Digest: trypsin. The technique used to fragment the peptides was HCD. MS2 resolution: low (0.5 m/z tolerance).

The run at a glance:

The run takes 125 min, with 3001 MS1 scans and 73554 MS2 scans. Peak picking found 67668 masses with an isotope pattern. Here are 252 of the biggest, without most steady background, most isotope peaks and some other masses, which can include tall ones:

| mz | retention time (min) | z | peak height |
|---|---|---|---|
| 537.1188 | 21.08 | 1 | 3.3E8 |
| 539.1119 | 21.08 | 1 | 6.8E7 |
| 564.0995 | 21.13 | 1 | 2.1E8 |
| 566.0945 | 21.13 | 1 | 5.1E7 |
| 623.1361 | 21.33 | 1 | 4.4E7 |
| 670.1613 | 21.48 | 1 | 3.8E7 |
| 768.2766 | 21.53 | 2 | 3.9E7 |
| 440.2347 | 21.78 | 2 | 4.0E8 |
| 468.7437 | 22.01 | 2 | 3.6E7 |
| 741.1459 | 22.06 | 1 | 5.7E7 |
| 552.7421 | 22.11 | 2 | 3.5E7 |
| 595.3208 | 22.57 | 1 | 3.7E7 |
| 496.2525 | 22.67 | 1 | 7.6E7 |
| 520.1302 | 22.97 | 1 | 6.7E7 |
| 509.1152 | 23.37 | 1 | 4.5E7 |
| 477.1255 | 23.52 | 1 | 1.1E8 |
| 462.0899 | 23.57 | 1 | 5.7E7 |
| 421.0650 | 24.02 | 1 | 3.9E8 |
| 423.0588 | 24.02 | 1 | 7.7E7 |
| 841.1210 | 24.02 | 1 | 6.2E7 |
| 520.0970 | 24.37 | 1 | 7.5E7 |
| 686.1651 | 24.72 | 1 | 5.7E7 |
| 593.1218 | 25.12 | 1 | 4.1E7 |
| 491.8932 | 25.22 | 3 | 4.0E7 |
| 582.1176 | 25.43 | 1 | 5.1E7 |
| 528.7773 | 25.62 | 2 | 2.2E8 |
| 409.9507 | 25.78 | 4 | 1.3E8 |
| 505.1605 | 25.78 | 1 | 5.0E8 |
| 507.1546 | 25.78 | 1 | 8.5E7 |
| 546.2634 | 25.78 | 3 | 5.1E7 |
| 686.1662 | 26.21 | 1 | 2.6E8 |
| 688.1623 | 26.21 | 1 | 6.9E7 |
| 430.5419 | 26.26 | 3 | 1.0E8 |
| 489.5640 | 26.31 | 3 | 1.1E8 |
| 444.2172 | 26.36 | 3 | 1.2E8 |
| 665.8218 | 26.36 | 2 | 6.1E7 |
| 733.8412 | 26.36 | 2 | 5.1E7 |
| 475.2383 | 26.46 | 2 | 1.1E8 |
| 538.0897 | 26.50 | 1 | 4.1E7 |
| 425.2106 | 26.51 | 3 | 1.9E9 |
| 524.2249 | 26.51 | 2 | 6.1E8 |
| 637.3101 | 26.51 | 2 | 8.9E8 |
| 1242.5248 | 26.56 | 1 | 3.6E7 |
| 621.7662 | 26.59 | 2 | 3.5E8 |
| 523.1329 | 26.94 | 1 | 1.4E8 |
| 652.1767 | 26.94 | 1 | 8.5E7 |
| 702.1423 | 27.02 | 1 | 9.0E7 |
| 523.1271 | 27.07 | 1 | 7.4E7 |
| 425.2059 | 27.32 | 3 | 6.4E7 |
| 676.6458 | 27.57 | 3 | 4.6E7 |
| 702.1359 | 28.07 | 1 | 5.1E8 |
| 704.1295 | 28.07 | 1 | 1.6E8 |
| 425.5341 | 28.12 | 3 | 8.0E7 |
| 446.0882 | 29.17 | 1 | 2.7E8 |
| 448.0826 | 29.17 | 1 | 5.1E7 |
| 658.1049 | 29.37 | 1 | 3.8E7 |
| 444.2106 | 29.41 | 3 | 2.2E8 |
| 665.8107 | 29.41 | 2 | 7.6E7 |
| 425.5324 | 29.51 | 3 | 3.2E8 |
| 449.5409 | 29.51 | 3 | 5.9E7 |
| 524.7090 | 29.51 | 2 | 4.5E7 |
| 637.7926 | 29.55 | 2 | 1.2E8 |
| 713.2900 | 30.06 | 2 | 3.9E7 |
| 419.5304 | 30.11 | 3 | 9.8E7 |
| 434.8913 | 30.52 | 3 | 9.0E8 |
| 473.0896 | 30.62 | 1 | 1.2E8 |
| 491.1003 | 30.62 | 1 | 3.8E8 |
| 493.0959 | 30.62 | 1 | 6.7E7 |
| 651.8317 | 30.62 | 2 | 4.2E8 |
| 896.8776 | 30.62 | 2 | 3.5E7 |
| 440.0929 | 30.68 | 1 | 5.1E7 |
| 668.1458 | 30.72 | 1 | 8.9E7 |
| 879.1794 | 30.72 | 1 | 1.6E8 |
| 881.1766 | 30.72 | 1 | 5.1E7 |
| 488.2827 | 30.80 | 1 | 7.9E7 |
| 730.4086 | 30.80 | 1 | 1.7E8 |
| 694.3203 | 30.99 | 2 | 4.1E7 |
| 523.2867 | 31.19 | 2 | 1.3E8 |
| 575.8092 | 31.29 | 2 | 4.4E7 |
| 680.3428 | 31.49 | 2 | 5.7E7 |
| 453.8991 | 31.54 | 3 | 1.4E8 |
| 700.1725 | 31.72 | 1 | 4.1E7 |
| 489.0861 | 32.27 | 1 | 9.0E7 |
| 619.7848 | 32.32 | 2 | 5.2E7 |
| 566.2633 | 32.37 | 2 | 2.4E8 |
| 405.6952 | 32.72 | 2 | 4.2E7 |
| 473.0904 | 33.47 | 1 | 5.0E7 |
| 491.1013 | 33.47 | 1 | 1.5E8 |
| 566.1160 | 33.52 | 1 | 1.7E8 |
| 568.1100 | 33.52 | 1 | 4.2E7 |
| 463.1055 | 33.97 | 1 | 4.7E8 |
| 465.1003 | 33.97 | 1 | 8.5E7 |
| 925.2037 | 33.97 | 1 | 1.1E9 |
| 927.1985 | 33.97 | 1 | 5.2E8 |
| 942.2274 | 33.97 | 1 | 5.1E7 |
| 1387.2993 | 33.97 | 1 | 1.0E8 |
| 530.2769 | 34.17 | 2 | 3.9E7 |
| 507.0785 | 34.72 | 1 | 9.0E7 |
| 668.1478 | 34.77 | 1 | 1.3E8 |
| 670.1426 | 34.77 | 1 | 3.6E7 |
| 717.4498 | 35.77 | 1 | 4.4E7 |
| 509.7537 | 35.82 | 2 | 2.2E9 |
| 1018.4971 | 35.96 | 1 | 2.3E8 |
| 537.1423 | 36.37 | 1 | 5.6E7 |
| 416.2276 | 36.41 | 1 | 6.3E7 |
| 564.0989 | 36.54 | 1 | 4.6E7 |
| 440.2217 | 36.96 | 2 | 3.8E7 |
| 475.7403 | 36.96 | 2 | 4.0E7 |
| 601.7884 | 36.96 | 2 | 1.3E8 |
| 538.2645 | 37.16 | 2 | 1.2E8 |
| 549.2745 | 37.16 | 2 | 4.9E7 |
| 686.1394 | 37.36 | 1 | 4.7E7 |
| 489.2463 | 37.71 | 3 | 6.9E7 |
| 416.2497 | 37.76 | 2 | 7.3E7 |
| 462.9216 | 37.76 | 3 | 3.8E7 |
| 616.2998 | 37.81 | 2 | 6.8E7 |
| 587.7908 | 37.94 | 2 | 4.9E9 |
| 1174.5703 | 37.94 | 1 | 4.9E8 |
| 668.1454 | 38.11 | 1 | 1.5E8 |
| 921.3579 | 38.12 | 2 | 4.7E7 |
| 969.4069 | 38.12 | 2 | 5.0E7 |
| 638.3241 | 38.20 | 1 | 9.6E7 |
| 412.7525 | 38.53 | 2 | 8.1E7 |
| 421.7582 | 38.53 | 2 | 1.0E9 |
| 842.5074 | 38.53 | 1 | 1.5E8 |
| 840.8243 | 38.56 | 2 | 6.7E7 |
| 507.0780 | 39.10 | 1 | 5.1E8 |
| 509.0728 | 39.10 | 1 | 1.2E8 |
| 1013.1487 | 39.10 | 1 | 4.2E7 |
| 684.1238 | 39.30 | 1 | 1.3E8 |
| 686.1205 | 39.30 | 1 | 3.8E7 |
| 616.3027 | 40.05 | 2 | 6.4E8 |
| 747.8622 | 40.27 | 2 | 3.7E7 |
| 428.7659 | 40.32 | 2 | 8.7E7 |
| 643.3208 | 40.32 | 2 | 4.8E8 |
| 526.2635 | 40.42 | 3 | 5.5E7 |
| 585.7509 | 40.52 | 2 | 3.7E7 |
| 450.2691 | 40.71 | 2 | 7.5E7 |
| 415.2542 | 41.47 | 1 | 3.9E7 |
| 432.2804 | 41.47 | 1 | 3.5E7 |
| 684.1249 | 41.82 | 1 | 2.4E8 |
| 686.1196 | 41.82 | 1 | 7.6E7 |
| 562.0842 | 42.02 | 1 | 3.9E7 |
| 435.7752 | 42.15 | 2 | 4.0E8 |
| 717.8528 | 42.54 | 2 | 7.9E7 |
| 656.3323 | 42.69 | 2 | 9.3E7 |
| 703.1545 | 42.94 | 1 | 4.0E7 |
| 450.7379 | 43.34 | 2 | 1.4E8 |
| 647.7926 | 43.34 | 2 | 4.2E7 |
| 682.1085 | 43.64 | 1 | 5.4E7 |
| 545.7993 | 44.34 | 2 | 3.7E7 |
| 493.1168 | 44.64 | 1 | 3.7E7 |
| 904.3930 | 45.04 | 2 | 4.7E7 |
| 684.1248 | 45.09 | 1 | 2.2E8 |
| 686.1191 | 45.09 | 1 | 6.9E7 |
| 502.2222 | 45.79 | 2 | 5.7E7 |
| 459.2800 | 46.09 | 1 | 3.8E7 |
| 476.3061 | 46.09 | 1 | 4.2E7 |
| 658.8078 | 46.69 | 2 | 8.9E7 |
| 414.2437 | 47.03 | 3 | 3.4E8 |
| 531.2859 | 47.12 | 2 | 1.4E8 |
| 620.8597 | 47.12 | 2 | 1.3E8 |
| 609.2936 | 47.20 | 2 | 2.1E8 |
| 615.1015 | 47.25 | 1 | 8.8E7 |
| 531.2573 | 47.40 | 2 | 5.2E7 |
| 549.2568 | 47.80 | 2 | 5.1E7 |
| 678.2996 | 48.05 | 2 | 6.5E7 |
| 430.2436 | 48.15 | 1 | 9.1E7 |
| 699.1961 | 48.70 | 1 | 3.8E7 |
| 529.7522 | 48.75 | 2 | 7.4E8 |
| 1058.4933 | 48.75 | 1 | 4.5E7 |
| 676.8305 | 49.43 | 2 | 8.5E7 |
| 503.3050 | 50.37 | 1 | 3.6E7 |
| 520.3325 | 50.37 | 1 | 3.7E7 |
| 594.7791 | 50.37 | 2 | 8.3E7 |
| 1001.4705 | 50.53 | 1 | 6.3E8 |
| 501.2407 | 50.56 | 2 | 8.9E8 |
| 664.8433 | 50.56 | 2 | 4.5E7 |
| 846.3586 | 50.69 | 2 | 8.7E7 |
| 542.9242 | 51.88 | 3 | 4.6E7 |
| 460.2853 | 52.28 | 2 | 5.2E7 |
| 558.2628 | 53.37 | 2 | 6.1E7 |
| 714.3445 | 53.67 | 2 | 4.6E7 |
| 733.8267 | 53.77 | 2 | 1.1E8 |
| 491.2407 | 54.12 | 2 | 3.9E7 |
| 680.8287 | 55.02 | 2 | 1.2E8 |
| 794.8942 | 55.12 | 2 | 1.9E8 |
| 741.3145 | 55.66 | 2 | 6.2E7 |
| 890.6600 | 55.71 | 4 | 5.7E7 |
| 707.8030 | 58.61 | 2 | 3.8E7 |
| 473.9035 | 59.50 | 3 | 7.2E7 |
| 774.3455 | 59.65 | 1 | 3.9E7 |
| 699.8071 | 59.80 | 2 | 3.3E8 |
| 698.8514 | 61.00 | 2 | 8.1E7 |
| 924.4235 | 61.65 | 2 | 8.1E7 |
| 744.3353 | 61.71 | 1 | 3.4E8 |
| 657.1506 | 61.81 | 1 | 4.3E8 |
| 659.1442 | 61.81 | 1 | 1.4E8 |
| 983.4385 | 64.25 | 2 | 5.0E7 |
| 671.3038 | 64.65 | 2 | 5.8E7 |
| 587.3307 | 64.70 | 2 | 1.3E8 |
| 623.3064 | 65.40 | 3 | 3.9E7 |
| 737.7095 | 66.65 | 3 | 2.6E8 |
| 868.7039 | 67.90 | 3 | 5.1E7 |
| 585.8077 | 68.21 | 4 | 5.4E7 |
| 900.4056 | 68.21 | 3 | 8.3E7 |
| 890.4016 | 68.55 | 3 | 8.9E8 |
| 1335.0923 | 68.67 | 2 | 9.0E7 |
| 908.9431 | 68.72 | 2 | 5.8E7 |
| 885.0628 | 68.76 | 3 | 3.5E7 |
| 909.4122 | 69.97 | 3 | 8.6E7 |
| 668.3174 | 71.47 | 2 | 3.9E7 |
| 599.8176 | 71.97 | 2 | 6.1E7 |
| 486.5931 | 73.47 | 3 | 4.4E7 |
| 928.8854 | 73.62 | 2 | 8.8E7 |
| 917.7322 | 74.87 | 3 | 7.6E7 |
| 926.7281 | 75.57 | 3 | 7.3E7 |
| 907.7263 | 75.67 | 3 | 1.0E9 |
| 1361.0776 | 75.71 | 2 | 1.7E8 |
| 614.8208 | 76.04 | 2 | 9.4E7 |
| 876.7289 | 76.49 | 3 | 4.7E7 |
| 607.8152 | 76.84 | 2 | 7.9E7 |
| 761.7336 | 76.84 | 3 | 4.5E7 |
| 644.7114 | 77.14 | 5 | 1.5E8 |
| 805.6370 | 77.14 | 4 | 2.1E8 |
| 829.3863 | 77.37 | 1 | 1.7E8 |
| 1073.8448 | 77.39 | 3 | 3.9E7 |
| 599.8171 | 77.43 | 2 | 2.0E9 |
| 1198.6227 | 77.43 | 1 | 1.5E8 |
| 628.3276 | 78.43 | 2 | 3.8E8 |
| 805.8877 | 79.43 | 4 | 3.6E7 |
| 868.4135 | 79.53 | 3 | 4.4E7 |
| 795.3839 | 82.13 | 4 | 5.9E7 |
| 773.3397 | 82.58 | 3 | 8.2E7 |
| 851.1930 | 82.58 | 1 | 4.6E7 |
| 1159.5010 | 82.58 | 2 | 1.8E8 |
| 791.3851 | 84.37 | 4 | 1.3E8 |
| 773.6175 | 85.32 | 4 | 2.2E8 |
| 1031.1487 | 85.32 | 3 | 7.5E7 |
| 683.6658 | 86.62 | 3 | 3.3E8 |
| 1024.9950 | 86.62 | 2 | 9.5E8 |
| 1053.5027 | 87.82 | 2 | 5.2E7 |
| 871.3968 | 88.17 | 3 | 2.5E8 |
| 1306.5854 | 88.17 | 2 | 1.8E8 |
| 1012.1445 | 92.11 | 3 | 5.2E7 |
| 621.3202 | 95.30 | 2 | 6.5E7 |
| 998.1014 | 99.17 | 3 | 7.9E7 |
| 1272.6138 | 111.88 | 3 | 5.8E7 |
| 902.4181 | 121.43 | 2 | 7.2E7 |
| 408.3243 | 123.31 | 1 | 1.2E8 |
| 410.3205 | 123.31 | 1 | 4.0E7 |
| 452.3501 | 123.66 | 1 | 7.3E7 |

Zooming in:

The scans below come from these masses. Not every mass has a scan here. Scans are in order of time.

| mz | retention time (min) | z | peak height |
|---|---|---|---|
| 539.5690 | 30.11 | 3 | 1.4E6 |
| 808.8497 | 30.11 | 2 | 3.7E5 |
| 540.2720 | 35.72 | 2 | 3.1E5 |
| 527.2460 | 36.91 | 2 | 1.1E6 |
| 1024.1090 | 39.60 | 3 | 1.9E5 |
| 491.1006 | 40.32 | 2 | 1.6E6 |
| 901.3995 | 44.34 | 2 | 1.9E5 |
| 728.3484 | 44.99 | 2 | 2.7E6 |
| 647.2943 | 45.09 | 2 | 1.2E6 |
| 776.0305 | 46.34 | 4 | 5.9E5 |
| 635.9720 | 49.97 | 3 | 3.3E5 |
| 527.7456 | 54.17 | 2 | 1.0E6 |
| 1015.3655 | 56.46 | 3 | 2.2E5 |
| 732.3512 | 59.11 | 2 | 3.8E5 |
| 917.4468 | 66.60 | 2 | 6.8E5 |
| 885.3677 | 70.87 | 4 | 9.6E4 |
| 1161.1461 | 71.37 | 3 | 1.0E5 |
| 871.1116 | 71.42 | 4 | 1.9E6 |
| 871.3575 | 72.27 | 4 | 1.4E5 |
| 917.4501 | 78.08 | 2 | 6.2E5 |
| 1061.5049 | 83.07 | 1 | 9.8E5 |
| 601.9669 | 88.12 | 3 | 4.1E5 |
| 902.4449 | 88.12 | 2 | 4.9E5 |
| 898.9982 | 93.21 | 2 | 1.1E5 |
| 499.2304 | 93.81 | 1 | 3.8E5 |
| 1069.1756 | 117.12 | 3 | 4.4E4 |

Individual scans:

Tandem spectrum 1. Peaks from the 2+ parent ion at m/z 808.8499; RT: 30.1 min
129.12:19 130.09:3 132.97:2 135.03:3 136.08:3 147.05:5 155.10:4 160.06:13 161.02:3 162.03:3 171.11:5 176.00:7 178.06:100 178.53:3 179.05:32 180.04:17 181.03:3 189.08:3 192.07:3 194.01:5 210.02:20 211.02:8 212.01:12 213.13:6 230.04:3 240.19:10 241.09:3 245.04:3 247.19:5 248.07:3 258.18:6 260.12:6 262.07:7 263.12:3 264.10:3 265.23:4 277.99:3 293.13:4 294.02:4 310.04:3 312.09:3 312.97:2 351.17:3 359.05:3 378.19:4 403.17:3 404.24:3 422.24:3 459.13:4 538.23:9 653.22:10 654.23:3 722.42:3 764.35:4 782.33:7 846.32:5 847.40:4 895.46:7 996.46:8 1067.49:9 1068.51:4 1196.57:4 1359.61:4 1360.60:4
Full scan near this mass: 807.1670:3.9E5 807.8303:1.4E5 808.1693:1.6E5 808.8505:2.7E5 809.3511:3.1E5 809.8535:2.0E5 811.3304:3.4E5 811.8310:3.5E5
Assignments: [(147.05, "y_1"), (378.19, "y_3"), (538.23, "y_4"), (653.22, "y_5"), (782.33, "y_6"), (895.46, "y_7"), (996.46, "y_8"), (1067.49, "y_9"), (1196.57, "y_10"), (1359.61, "y_11"), (258.18, "b_2"), (722.42, "b_6"), (129.12, "y_1-H2O"), (764.35, "y_6-H2O"), (240.19, "b_2-H2O"), (403.17, "b_3-H2O"), (404.24, "b_3-NH3"), (136.08, "immonium Y"), (654.23, "y_5 iso1"), (1068.51, "y_9 iso1"), (1360.60, "y_11 iso1")]
Best match: KEYEATLEDC(cam)C(cam)AK
Certainty: 99%

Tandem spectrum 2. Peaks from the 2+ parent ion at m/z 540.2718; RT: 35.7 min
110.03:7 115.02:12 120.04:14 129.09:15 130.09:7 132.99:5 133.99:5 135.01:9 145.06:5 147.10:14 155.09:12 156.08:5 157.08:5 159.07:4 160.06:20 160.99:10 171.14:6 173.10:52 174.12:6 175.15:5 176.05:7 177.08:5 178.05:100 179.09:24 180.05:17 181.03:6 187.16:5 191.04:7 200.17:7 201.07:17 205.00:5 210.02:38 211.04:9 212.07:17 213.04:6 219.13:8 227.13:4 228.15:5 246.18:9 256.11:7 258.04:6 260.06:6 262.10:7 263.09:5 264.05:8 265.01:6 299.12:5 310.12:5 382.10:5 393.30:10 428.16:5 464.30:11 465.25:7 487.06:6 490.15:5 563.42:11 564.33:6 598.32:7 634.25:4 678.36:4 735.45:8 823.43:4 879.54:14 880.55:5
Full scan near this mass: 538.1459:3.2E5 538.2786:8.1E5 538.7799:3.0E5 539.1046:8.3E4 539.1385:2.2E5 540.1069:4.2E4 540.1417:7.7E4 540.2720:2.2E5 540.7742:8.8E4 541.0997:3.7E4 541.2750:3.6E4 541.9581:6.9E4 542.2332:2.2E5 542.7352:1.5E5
Assignments: [(147.10, "y_1"), (246.18, "y_2"), (393.30, "y_3"), (464.30, "y_4"), (563.42, "y_5"), (678.36, "y_6"), (735.45, "y_7"), (879.54, "y_9"), (201.07, "b_2"), (258.04, "b_3"), (129.09, "y_1-H2O"), (228.15, "y_2-H2O"), (598.32, "b_7-H2O"), (173.10, "a_2"), (120.04, "immonium F"), (880.55, "y_9 iso1")]
Best match: AEGSGDVAFVK
Certainty: 99%

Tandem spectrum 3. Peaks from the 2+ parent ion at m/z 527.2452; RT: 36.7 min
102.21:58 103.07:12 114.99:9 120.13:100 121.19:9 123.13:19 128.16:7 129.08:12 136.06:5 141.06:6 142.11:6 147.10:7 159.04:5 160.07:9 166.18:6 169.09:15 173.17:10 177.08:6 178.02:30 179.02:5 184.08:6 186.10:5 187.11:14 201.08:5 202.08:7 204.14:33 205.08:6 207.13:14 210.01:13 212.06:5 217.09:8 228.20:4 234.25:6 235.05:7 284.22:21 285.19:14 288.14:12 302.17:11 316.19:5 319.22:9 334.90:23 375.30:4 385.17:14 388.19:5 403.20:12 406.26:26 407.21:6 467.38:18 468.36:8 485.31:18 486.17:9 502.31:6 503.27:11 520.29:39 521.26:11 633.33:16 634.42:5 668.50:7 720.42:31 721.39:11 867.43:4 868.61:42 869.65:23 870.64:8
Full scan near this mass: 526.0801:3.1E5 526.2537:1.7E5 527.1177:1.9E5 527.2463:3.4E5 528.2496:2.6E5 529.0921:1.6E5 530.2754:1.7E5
Assignments: [(147.10, "y_1"), (204.14, "y_2"), (319.22, "y_3"), (406.26, "y_4"), (520.29, "y_5"), (633.33, "y_6"), (720.42, "y_7"), (867.43, "y_8"), (187.11, "b_2"), (129.08, "y_1-H2O"), (186.10, "y_2-H2O"), (302.17, "y_3-NH3"), (388.19, "y_4-H2O"), (502.31, "y_5-H2O"), (503.27, "y_5-NH3"), (169.09, "b_2-H2O"), (316.19, "b_3-H2O"), (403.20, "b_4-H2O"), (102.21, "a_1"), (159.04, "a_2"), (120.13, "immonium F"), (407.21, "y_4 iso1"), (521.26, "y_5 iso1"), (634.42, "y_6 iso1"), (721.39, "y_7 iso1")]
Best match: EGFSLNSDGK
Certainty: 99%

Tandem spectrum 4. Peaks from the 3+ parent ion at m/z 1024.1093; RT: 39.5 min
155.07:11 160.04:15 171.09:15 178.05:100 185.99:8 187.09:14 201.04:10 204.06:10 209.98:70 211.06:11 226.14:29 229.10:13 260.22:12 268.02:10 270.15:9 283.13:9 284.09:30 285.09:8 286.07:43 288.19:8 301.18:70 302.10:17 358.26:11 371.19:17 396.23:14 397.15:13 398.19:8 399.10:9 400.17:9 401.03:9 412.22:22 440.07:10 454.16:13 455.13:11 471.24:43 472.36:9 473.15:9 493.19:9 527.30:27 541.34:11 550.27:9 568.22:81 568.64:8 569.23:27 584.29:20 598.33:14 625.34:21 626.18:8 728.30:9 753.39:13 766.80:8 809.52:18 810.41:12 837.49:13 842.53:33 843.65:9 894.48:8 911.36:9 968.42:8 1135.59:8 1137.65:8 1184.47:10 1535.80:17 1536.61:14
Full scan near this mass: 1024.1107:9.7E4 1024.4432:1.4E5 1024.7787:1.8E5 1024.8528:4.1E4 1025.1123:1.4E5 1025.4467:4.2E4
Assignments: [(160.04, "y_3++"), (471.24, "y_11++"), (837.49, "y_20++"), (229.10, "b_4"), (286.07, "b_5"), (400.17, "b_7"), (301.18, "y_3-H2O"), (358.26, "y_4-H2O"), (753.39, "y_8-NH3"), (268.02, "b_5-H2O")]
Best match: GGGGGGGSTYGSGGRSSGSRGSGSGSGGGGYSSGGGSR with an M+1 precursor
Certainty: 50%
Could also be: SLSGAHSSSDSGGGAPGPGPEPC(cam)SERGHGGHGK - 5%

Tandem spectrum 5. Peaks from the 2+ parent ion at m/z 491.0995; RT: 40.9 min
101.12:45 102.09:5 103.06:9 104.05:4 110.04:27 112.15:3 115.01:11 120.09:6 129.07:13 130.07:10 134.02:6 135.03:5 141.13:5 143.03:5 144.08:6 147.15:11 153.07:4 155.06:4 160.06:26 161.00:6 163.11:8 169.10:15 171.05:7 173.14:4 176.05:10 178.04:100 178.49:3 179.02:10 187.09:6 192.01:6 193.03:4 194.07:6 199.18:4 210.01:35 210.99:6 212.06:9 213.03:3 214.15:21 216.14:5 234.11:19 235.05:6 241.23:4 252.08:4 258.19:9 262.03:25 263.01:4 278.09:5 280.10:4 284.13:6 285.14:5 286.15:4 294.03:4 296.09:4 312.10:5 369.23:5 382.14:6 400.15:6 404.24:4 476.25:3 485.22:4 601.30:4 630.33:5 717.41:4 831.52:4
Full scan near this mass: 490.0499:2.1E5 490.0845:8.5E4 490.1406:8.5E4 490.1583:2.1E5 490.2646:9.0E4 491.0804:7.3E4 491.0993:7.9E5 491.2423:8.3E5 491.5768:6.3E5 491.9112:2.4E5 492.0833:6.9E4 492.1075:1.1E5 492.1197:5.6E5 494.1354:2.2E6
Assignments: none made
Best match: not identified

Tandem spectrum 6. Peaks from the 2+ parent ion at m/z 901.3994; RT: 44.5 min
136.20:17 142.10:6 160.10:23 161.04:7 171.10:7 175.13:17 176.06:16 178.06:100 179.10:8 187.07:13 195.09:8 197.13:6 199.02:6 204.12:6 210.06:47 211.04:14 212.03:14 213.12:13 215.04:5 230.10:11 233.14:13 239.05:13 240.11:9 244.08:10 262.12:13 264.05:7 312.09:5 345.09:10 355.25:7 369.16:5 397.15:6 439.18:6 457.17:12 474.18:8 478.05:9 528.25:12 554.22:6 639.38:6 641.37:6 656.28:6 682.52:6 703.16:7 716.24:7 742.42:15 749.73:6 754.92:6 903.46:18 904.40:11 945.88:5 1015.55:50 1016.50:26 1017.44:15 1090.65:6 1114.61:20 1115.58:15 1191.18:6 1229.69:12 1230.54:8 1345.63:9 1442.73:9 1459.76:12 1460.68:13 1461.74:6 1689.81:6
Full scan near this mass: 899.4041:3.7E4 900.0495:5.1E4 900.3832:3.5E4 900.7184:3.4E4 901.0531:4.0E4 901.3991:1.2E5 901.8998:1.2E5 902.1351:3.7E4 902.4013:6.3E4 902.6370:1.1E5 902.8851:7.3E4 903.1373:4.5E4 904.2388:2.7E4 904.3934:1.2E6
Assignments: [(175.13, "y_1"), (262.12, "y_2"), (554.22, "y_4"), (742.42, "y_6"), (1015.55, "y_8"), (1114.61, "y_9"), (1229.69, "y_10"), (1459.76, "y_12"), (215.04, "b_2"), (244.08, "y_2-H2O"), (1442.73, "y_12-NH3"), (197.13, "b_2-H2O"), (187.07, "a_2"), (136.20, "immonium Y"), (1016.50, "y_8 iso1"), (1115.58, "y_9 iso1"), (1460.68, "y_12 iso1")]
Best match: ITQDDDVIC(cam)STEYSR
Certainty: 99%

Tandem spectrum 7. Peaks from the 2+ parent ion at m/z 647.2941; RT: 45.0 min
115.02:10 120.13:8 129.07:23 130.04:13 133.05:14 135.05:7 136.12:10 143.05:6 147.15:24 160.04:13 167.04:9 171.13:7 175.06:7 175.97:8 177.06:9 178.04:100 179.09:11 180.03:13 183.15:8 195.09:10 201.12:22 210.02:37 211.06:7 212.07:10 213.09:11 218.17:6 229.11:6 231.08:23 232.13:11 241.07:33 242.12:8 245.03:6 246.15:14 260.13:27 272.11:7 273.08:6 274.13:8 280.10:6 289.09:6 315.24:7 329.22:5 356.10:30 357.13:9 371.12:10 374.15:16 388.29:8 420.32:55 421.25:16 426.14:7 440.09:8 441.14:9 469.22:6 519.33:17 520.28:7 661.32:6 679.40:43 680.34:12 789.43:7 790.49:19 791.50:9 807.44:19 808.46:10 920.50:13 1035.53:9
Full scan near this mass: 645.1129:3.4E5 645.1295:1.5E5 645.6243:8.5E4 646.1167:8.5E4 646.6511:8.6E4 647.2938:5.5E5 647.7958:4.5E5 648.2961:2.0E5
Assignments: [(147.15, "y_1"), (260.13, "y_2"), (420.32, "y_3"), (519.33, "y_4"), (679.40, "y_5"), (807.44, "y_6"), (920.50, "y_7"), (1035.53, "y_8"), (374.15, "b_3"), (129.07, "y_1-H2O"), (661.32, "y_5-H2O"), (789.43, "y_6-H2O"), (241.07, "b_2-H2O"), (356.10, "b_3-H2O"), (469.22, "b_4-H2O"), (231.08, "a_2"), (357.13, "b_3-H2O iso1"), (421.25, "y_3 iso1"), (520.28, "y_4 iso1"), (680.34, "y_5 iso1"), (808.46, "y_6 iso1")]
Best match: EEDLQC(cam)VC(cam)LK
Certainty: 99%

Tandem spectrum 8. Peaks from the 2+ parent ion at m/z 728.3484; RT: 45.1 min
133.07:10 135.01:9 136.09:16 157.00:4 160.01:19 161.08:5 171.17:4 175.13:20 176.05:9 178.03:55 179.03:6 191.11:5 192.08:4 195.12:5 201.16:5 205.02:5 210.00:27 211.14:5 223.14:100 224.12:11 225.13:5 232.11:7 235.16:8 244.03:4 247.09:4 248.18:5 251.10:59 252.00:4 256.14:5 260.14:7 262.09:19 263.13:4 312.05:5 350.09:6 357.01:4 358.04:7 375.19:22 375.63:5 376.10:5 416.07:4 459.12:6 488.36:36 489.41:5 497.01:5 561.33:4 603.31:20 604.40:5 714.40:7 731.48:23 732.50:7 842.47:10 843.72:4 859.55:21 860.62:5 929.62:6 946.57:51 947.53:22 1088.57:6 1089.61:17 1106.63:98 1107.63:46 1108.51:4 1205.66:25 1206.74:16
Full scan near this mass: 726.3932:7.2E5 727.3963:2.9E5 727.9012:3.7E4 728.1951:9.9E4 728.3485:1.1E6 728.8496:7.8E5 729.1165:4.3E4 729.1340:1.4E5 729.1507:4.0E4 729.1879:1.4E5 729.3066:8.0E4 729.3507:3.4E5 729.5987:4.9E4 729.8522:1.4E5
Assignments: [(175.13, "y_1"), (262.09, "y_2"), (375.19, "y_3"), (488.36, "y_4"), (731.48, "y_6"), (859.55, "y_7"), (946.57, "y_8"), (1106.63, "y_9"), (1205.66, "y_10"), (251.10, "b_2"), (350.09, "b_3"), (714.40, "y_6-NH3"), (842.47, "y_7-NH3"), (1088.57, "y_9-H2O"), (1089.61, "y_9-NH3"), (223.14, "a_2"), (603.31, "y_5 or y_10++"), (136.09, "immonium Y"), (489.41, "y_4 iso1"), (732.50, "y_6 iso1"), (860.62, "y_7 iso1"), (947.53, "y_8 iso1"), (1107.63, "y_9 iso1"), (1206.74, "y_10 iso1")]
Best match: SYVC(cam)SQQDILSR
Certainty: 99%

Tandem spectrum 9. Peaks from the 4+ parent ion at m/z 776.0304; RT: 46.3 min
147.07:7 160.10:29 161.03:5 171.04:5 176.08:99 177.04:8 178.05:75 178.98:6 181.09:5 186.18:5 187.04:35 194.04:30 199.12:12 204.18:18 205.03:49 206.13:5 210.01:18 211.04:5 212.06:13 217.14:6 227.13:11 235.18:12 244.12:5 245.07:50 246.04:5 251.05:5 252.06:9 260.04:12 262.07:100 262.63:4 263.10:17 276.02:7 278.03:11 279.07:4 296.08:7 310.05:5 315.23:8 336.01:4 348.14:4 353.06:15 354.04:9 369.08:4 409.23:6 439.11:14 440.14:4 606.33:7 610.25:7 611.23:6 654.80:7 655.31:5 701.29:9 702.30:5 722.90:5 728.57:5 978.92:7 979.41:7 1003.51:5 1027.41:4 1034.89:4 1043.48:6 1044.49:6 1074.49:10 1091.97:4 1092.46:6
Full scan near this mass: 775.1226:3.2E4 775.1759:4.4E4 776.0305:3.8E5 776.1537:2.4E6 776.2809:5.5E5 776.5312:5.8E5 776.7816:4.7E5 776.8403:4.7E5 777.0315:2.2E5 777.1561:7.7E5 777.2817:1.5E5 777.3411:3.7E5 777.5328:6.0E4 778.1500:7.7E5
Assignments: none made
Best match: no confident match

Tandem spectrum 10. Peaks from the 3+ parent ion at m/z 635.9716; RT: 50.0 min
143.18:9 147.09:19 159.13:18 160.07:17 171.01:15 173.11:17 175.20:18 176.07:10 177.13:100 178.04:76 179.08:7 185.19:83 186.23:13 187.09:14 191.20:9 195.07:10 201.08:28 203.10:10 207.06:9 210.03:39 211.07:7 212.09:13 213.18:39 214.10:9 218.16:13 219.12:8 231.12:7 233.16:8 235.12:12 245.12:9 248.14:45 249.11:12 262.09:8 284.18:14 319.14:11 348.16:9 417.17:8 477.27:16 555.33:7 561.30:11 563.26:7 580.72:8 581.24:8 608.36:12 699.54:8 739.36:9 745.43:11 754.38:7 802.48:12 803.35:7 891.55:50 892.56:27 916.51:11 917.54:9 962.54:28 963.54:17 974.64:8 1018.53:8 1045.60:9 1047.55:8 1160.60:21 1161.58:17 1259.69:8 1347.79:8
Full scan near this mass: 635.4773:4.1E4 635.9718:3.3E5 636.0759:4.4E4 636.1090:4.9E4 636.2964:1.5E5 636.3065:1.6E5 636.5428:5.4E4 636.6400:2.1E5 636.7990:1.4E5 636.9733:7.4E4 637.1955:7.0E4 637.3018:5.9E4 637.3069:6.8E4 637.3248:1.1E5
Assignments: [(147.09, "y_1"), (218.16, "y_2"), (319.14, "y_3"), (477.27, "y_5"), (608.36, "y_6"), (745.43, "y_7"), (802.48, "y_8"), (916.51, "y_9"), (1045.60, "y_10"), (1160.60, "y_11"), (580.72, "y_11++"), (1259.69, "y_12"), (213.18, "b_2"), (284.18, "b_3"), (201.08, "y_2-NH3"), (195.07, "b_2-H2O"), (185.19, "a_2"), (803.35, "y_8 iso1")]
Best match: IVAEFSVDENGHMSATAK
Certainty: 99%

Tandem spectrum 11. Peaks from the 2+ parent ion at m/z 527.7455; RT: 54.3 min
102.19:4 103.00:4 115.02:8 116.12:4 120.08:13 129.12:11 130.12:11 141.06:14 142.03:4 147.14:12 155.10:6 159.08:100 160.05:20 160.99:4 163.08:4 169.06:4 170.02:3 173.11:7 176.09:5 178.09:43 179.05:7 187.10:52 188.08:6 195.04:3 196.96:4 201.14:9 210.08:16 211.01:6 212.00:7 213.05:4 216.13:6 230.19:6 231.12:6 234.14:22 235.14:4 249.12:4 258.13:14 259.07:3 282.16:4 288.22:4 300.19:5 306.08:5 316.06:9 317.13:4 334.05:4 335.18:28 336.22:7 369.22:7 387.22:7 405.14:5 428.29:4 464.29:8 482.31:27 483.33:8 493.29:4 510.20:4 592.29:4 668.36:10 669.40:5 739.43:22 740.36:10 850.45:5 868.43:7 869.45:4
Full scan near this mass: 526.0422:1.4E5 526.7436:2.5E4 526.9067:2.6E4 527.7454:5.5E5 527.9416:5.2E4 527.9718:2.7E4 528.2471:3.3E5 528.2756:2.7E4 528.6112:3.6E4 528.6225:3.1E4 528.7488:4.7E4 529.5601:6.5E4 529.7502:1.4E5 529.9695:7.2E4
Assignments: [(147.14, "y_1"), (234.14, "y_2"), (335.18, "y_3"), (482.31, "y_4"), (668.36, "y_5"), (739.43, "y_6"), (868.43, "y_7"), (187.10, "b_2"), (316.06, "b_3"), (387.22, "b_4"), (129.12, "y_1-H2O"), (216.13, "y_2-H2O"), (464.29, "y_4-H2O"), (850.45, "y_7-H2O"), (169.06, "b_2-H2O"), (369.22, "b_4-H2O"), (288.22, "a_3"), (120.08, "immonium F"), (483.33, "y_4 iso1"), (669.40, "y_5 iso1"), (740.36, "y_6 iso1"), (869.45, "y_7 iso1")]
Best match: DAEAWFTSK
Certainty: 99%

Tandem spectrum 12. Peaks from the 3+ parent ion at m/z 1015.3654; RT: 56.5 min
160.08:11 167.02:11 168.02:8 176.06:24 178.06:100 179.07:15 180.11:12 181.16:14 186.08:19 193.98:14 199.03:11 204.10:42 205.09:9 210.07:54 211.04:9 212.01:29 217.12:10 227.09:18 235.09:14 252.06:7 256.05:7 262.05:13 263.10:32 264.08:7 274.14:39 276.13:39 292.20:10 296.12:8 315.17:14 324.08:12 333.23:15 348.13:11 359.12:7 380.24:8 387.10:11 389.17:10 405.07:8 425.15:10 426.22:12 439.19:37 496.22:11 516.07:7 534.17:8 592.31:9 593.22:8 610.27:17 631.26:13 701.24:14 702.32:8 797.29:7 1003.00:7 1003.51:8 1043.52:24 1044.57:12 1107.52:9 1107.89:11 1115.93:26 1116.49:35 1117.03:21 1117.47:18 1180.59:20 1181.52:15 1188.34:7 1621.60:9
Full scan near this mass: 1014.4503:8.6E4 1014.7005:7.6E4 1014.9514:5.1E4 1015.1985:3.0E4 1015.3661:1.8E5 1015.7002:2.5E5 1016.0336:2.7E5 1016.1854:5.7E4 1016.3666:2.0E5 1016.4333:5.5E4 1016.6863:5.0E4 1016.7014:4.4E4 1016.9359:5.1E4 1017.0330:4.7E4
Assignments: [(204.10, "y_2"), (333.23, "y_3"), (167.02, "y_3++"), (496.22, "y_4"), (610.27, "y_5"), (1043.52, "y_9"), (1180.59, "y_10"), (534.17, "y_13+++"), (1003.00, "y_16++"), (263.10, "b_2"), (426.22, "b_3"), (701.24, "b_5"), (186.08, "y_2-H2O"), (315.17, "y_3-H2O"), (592.31, "y_5-H2O"), (797.29, "b_6-NH3"), (235.09, "a_2"), (1115.93, "y_18++ or b_17-H2O++"), (702.32, "b_5 iso1"), (1044.57, "y_9 iso1"), (1181.52, "y_10 iso1")]
Best match: FDYC(cam)DIPEC(cam)EDEC(cam)MHC(cam)SGENYEGK
Certainty: 90%

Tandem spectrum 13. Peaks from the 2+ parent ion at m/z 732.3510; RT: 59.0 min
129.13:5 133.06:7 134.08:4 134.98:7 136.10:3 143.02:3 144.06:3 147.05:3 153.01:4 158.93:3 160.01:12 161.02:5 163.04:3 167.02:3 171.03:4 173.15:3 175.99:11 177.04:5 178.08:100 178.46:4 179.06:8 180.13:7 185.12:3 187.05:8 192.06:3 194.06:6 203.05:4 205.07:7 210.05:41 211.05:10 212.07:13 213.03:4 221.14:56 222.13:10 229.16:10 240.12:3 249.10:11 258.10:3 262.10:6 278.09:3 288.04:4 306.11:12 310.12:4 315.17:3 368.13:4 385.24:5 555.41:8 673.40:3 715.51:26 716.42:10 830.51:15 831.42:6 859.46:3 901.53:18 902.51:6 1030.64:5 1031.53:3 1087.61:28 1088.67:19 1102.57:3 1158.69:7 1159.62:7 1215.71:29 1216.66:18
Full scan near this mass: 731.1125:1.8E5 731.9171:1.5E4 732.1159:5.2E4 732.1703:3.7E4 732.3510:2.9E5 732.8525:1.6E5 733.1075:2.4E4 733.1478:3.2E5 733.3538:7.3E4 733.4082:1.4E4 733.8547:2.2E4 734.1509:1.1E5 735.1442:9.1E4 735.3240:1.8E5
Assignments: [(229.16, "y_2"), (385.24, "y_3"), (555.41, "y_5"), (715.51, "y_6"), (830.51, "y_7"), (901.53, "y_8"), (1030.64, "y_9"), (1087.61, "y_10"), (1158.69, "y_11"), (1215.71, "y_12"), (249.10, "b_2"), (306.11, "b_3"), (221.14, "a_2"), (716.42, "y_6 iso1"), (831.42, "y_7 iso1"), (902.51, "y_8 iso1"), (1031.53, "y_9 iso1"), (1088.67, "y_10 iso1"), (1159.62, "y_11 iso1"), (1216.66, "y_12 iso1")]
Best match: TFGAGEADC(cam)GLRPL
Certainty: 99%

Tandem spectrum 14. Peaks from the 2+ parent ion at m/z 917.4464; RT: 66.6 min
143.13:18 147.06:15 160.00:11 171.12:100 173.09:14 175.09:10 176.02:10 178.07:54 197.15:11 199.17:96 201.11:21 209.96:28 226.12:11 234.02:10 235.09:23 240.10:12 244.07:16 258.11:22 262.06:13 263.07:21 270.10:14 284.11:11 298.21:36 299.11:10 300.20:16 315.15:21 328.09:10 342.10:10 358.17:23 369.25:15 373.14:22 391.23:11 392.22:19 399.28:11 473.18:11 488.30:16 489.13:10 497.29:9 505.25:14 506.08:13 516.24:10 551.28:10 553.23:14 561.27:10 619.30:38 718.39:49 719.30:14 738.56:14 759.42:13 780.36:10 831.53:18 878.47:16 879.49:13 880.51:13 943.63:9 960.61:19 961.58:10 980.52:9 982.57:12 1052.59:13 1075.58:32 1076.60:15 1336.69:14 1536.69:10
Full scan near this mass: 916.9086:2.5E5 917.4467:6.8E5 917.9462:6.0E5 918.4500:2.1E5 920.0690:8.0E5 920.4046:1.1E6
Assignments: [(147.06, "y_1"), (262.06, "y_2"), (391.23, "y_3"), (505.25, "y_4"), (619.30, "y_5"), (718.39, "y_6"), (831.53, "y_7"), (960.61, "y_8"), (1075.58, "y_9"), (1336.69, "y_11"), (1536.69, "y_13"), (199.17, "b_2"), (298.21, "b_3"), (369.25, "b_4"), (759.42, "b_7"), (488.30, "y_4-NH3"), (171.12, "a_2"), (719.30, "y_6 iso1"), (961.58, "y_8 iso1"), (1076.60, "y_9 iso1")]
Best match: VVVAENFDEIVNNEDK
Certainty: 99%

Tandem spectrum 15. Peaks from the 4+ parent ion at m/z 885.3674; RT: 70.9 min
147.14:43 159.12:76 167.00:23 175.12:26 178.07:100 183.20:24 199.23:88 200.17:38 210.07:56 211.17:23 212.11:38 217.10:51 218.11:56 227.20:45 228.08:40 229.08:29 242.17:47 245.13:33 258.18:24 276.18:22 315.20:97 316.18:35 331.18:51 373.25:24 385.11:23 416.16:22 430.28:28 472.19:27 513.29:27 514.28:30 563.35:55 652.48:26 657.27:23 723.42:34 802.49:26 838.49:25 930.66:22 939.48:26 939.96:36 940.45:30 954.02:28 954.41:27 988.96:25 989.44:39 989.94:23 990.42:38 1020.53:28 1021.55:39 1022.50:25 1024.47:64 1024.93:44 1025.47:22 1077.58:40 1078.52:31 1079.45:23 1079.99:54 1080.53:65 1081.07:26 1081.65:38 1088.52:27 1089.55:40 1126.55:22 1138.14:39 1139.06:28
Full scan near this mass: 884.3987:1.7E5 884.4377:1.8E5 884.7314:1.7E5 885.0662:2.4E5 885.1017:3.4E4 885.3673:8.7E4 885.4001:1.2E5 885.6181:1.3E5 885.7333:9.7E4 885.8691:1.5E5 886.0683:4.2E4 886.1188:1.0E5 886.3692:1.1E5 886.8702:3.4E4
Assignments: [(175.12, "y_1"), (563.35, "y_5"), (723.42, "y_6"), (1077.58, "y_8"), (657.27, "y_10++"), (988.96, "y_15++"), (1024.47, "y_16++"), (1088.52, "y_17++"), (1138.14, "y_18++"), (242.17, "b_2"), (1020.53, "b_9"), (939.48, "y_14++ or b_23+++"), (159.12, "immonium W"), (1078.52, "y_8 iso1")]
Best match: LQSGAWGC(cam)C(cam)PFVQAVC(cam)C(cam)EDHVH(cam)C(cam)C(cam)PSGFR
Certainty: 25%
Could also be: LQSGAWGC(cam)C(cam)PFVQAVC(cam)C(cam)EDH(cam)VHC(cam)C(cam)PSGFR - 15%

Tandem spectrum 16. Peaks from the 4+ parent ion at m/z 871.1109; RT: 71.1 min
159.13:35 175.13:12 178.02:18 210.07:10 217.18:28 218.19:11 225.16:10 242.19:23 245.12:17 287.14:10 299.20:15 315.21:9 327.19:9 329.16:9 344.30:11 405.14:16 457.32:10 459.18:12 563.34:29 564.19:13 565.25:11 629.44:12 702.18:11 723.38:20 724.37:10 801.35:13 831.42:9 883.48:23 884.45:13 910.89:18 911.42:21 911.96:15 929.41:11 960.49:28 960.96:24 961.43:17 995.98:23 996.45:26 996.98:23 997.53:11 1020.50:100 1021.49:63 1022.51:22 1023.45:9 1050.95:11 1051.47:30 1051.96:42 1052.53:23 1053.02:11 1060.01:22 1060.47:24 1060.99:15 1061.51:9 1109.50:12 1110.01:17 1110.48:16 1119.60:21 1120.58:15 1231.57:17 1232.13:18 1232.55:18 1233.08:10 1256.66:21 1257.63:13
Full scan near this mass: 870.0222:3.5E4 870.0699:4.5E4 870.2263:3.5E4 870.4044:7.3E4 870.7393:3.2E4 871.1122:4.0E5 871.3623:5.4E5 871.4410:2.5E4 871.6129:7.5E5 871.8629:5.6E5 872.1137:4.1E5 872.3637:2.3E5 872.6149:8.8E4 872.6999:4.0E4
Assignments: [(175.13, "y_1"), (563.34, "y_5"), (723.38, "y_6"), (883.48, "y_7"), (1119.60, "y_9"), (1256.66, "y_10"), (910.89, "y_14++"), (960.49, "y_15++"), (995.98, "y_16++"), (1060.01, "y_17++"), (1109.50, "y_18++"), (1051.96, "y_26+++"), (242.19, "b_2"), (329.16, "b_3"), (457.32, "b_5"), (225.16, "b_2-NH3"), (1020.50, "y_8 or b_9"), (1231.57, "y_20++ or b_21++"), (159.13, "immonium W"), (564.19, "y_5 iso1"), (724.37, "y_6 iso1"), (884.45, "y_7 iso1"), (1120.58, "y_9 iso1"), (1257.63, "y_10 iso1")]
Best match: LQSGAWGC(cam)C(cam)PFVQAVC(cam)C(cam)EDHVHC(cam)C(cam)PSGFR
Certainty: 99%

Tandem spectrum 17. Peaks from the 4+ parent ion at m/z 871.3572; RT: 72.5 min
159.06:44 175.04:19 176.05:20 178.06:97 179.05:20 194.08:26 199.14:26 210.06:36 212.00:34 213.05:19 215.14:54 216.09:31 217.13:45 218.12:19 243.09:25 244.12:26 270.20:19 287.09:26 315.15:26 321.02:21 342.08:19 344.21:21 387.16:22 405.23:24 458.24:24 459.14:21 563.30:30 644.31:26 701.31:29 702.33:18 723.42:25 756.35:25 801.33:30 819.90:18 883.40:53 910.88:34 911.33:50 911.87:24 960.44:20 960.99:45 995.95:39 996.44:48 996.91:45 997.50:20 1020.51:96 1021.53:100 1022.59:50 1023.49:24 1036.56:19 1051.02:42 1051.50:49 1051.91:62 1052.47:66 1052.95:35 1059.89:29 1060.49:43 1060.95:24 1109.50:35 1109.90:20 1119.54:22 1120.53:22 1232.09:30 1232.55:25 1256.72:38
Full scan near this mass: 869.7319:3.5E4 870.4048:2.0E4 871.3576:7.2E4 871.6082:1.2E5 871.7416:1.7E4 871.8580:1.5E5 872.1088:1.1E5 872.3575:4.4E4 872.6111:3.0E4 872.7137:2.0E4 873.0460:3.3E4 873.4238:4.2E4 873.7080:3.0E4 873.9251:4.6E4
Compared with scan 16, the neutral mass is about 0.99 Da heavier. Shared peaks include that scan's y_9, y_10, y_14++, y_15++, y_16++, y_17++, y_18++ and y_26+++.
Assignments: [(175.04, "y_1"), (563.30, "y_5"), (723.42, "y_6"), (883.40, "y_7"), (1020.51, "y_8"), (1119.54, "y_9"), (1256.72, "y_10"), (911.33, "y_14++"), (960.44, "y_15++"), (995.95, "y_16++"), (1059.89, "y_17++"), (1109.50, "y_18++"), (1051.91, "y_26+++"), (243.09, "b_2"), (387.16, "b_4"), (458.24, "b_5"), (644.31, "b_6"), (701.31, "b_7"), (1021.53, "b_9"), (215.14, "a_2"), (159.06, "immonium W"), (1022.59, "b_9 iso1")]
Best match: LQ(deam)SGAWGC(cam)C(cam)PFVQAVC(cam)C(cam)EDHVHC(cam)C(cam)PSGFR
Certainty: 98%

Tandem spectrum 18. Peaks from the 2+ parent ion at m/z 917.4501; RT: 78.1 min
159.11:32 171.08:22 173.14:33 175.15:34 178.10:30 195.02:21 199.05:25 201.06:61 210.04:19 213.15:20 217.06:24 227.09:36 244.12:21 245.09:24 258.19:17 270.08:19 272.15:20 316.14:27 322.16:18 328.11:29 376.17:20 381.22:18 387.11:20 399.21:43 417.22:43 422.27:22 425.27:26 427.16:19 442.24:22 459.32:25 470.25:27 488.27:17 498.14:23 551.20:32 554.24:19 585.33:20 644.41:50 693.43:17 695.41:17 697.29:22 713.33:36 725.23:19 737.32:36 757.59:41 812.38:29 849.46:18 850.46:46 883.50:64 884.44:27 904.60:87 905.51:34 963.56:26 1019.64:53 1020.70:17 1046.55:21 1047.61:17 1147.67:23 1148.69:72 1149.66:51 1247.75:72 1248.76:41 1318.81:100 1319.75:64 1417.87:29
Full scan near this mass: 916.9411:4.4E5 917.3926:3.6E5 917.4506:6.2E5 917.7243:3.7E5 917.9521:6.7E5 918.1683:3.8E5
Assignments: [(175.15, "y_1"), (459.32, "y_4"), (644.41, "y_6"), (757.59, "y_7"), (904.60, "y_8"), (1019.64, "y_9"), (1148.69, "y_10"), (1247.75, "y_11"), (1318.81, "y_12"), (1417.87, "y_13"), (201.06, "b_2"), (316.14, "b_3"), (417.22, "b_4"), (399.21, "b_4-H2O"), (173.14, "a_2"), (488.27, "a_5"), (905.51, "y_8 iso1"), (1020.70, "y_9 iso1"), (1149.66, "y_10 iso1"), (1248.76, "y_11 iso1"), (1319.75, "y_12 iso1")]
Best match: AEDTVAVEDFLGQNGLR
Certainty: 99%

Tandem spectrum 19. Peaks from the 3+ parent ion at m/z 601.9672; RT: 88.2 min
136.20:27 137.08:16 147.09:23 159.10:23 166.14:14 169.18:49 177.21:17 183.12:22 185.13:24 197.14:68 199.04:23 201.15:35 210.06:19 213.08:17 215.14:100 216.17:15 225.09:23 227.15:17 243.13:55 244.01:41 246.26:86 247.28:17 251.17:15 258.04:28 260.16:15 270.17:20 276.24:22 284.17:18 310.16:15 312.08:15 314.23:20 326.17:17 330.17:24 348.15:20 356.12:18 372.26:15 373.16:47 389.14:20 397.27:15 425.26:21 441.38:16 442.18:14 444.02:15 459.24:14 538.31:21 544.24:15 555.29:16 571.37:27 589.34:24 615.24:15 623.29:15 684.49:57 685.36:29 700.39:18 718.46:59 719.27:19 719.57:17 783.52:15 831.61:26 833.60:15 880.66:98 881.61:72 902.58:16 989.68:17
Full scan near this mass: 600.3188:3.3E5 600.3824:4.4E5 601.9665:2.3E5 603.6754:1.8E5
Assignments: [(147.09, "y_1"), (276.24, "y_2"), (389.14, "y_3"), (589.34, "y_5"), (718.46, "y_6"), (831.61, "y_7"), (989.68, "y_9"), (373.16, "b_3"), (615.24, "b_5"), (372.26, "y_3-NH3"), (571.37, "y_5-H2O"), (700.39, "y_6-H2O"), (227.15, "b_2-NH3"), (356.12, "b_3-NH3"), (902.58, "y_8 or b_8"), (719.27, "y_6 iso1")]
Best match: DQELESLSAIEAELEK
Certainty: 99%

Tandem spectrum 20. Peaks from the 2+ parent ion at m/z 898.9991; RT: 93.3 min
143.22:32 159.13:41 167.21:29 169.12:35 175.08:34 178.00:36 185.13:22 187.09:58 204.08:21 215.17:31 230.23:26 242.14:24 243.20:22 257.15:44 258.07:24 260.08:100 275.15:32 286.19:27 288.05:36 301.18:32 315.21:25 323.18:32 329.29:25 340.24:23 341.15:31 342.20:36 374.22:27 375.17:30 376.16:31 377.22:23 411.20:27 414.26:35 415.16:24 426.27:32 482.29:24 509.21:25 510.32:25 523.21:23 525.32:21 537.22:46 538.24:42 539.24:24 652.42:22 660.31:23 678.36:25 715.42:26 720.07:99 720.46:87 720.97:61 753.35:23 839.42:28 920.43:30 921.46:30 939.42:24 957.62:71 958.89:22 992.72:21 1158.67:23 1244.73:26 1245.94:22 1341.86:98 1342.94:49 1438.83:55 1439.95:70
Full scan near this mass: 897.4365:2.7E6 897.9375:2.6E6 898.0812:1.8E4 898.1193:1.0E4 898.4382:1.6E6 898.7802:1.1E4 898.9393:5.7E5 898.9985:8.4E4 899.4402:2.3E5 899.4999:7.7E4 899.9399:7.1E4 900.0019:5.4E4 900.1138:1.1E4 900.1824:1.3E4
Assignments: [(175.08, "y_1"), (715.42, "y_6"), (957.62, "y_8"), (1244.73, "y_11"), (1341.86, "y_12"), (1438.83, "y_13"), (720.07, "y_13++"), (288.05, "b_2"), (482.29, "y_4-H2O"), (341.15, "b_3-H2O"), (260.08, "a_2"), (525.32, "a_5"), (159.13, "immonium W"), (1342.94, "y_12 iso1")]
Best match: TWAPPSSIELTNLLVR
Certainty: 90%

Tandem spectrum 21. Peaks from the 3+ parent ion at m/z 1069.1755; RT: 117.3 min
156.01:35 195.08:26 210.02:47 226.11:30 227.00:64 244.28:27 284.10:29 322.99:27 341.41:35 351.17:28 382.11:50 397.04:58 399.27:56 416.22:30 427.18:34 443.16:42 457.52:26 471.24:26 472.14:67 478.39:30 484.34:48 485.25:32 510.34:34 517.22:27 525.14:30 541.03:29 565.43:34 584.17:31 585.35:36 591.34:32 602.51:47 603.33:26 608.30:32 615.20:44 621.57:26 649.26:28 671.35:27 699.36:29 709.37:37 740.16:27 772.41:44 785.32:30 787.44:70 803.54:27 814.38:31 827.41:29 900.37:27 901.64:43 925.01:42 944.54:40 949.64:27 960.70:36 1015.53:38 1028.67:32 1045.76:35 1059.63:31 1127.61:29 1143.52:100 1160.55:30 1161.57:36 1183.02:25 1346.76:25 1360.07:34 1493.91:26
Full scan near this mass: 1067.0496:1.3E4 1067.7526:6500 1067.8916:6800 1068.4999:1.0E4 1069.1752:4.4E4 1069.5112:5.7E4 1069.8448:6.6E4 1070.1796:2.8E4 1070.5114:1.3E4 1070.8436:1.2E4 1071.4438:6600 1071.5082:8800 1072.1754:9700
Assignments: [(227.00, "b_2"), (284.10, "b_3"), (397.04, "b_4"), (785.32, "b_7"), (900.37, "b_8"), (1127.61, "b_10"), (787.44, "b_14++"), (1059.63, "b_19++")]
Best match: PEGLFLQDNIVAEFSVDENGHMC(cam)ATAKGR
Certainty: 80%

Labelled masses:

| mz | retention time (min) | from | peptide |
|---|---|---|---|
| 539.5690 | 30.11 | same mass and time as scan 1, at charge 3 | KEYEATLEDC(cam)C(cam)AK |
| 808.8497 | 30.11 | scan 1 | KEYEATLEDC(cam)C(cam)AK |
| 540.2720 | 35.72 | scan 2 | AEGSGDVAFVK |
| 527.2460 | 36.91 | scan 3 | EGFSLNSDGK |
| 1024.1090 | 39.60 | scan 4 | GGGGGGGSTYGSGGRSSGSRGSGSGSGGGGYSSGGGSR with an M+1 precursor (uncertain) |
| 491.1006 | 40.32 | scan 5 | no label |
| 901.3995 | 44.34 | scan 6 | ITQDDDVIC(cam)STEYSR |
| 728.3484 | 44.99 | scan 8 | SYVC(cam)SQQDILSR |
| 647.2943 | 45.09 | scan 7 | EEDLQC(cam)VC(cam)LK |
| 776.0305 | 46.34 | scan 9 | no label |
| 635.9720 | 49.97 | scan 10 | IVAEFSVDENGHMSATAK |
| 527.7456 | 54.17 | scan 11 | DAEAWFTSK |
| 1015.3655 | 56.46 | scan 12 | FDYC(cam)DIPEC(cam)EDEC(cam)MHC(cam)SGENYEGK |
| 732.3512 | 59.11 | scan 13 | TFGAGEADC(cam)GLRPL |
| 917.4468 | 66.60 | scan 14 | VVVAENFDEIVNNEDK |
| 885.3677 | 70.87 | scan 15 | LQSGAWGC(cam)C(cam)PFVQAVC(cam)C(cam)EDHVH(cam)C(cam)C(cam)PSGFR (only a guess) |
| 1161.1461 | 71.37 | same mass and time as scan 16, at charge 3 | LQSGAWGC(cam)C(cam)PFVQAVC(cam)C(cam)EDHVHC(cam)C(cam)PSGFR |
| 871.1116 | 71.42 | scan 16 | LQSGAWGC(cam)C(cam)PFVQAVC(cam)C(cam)EDHVHC(cam)C(cam)PSGFR |
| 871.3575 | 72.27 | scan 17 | LQ(deam)SGAWGC(cam)C(cam)PFVQAVC(cam)C(cam)EDHVHC(cam)C(cam)PSGFR |
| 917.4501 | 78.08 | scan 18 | AEDTVAVEDFLGQNGLR |
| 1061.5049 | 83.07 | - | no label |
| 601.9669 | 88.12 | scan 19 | DQELESLSAIEAELEK |
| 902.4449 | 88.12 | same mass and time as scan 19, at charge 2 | DQELESLSAIEAELEK |
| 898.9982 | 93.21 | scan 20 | TWAPPSSIELTNLLVR |
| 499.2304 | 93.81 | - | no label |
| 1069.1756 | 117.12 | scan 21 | PEGLFLQDNIVAEFSVDENGHMC(cam)ATAKGR (uncertain) |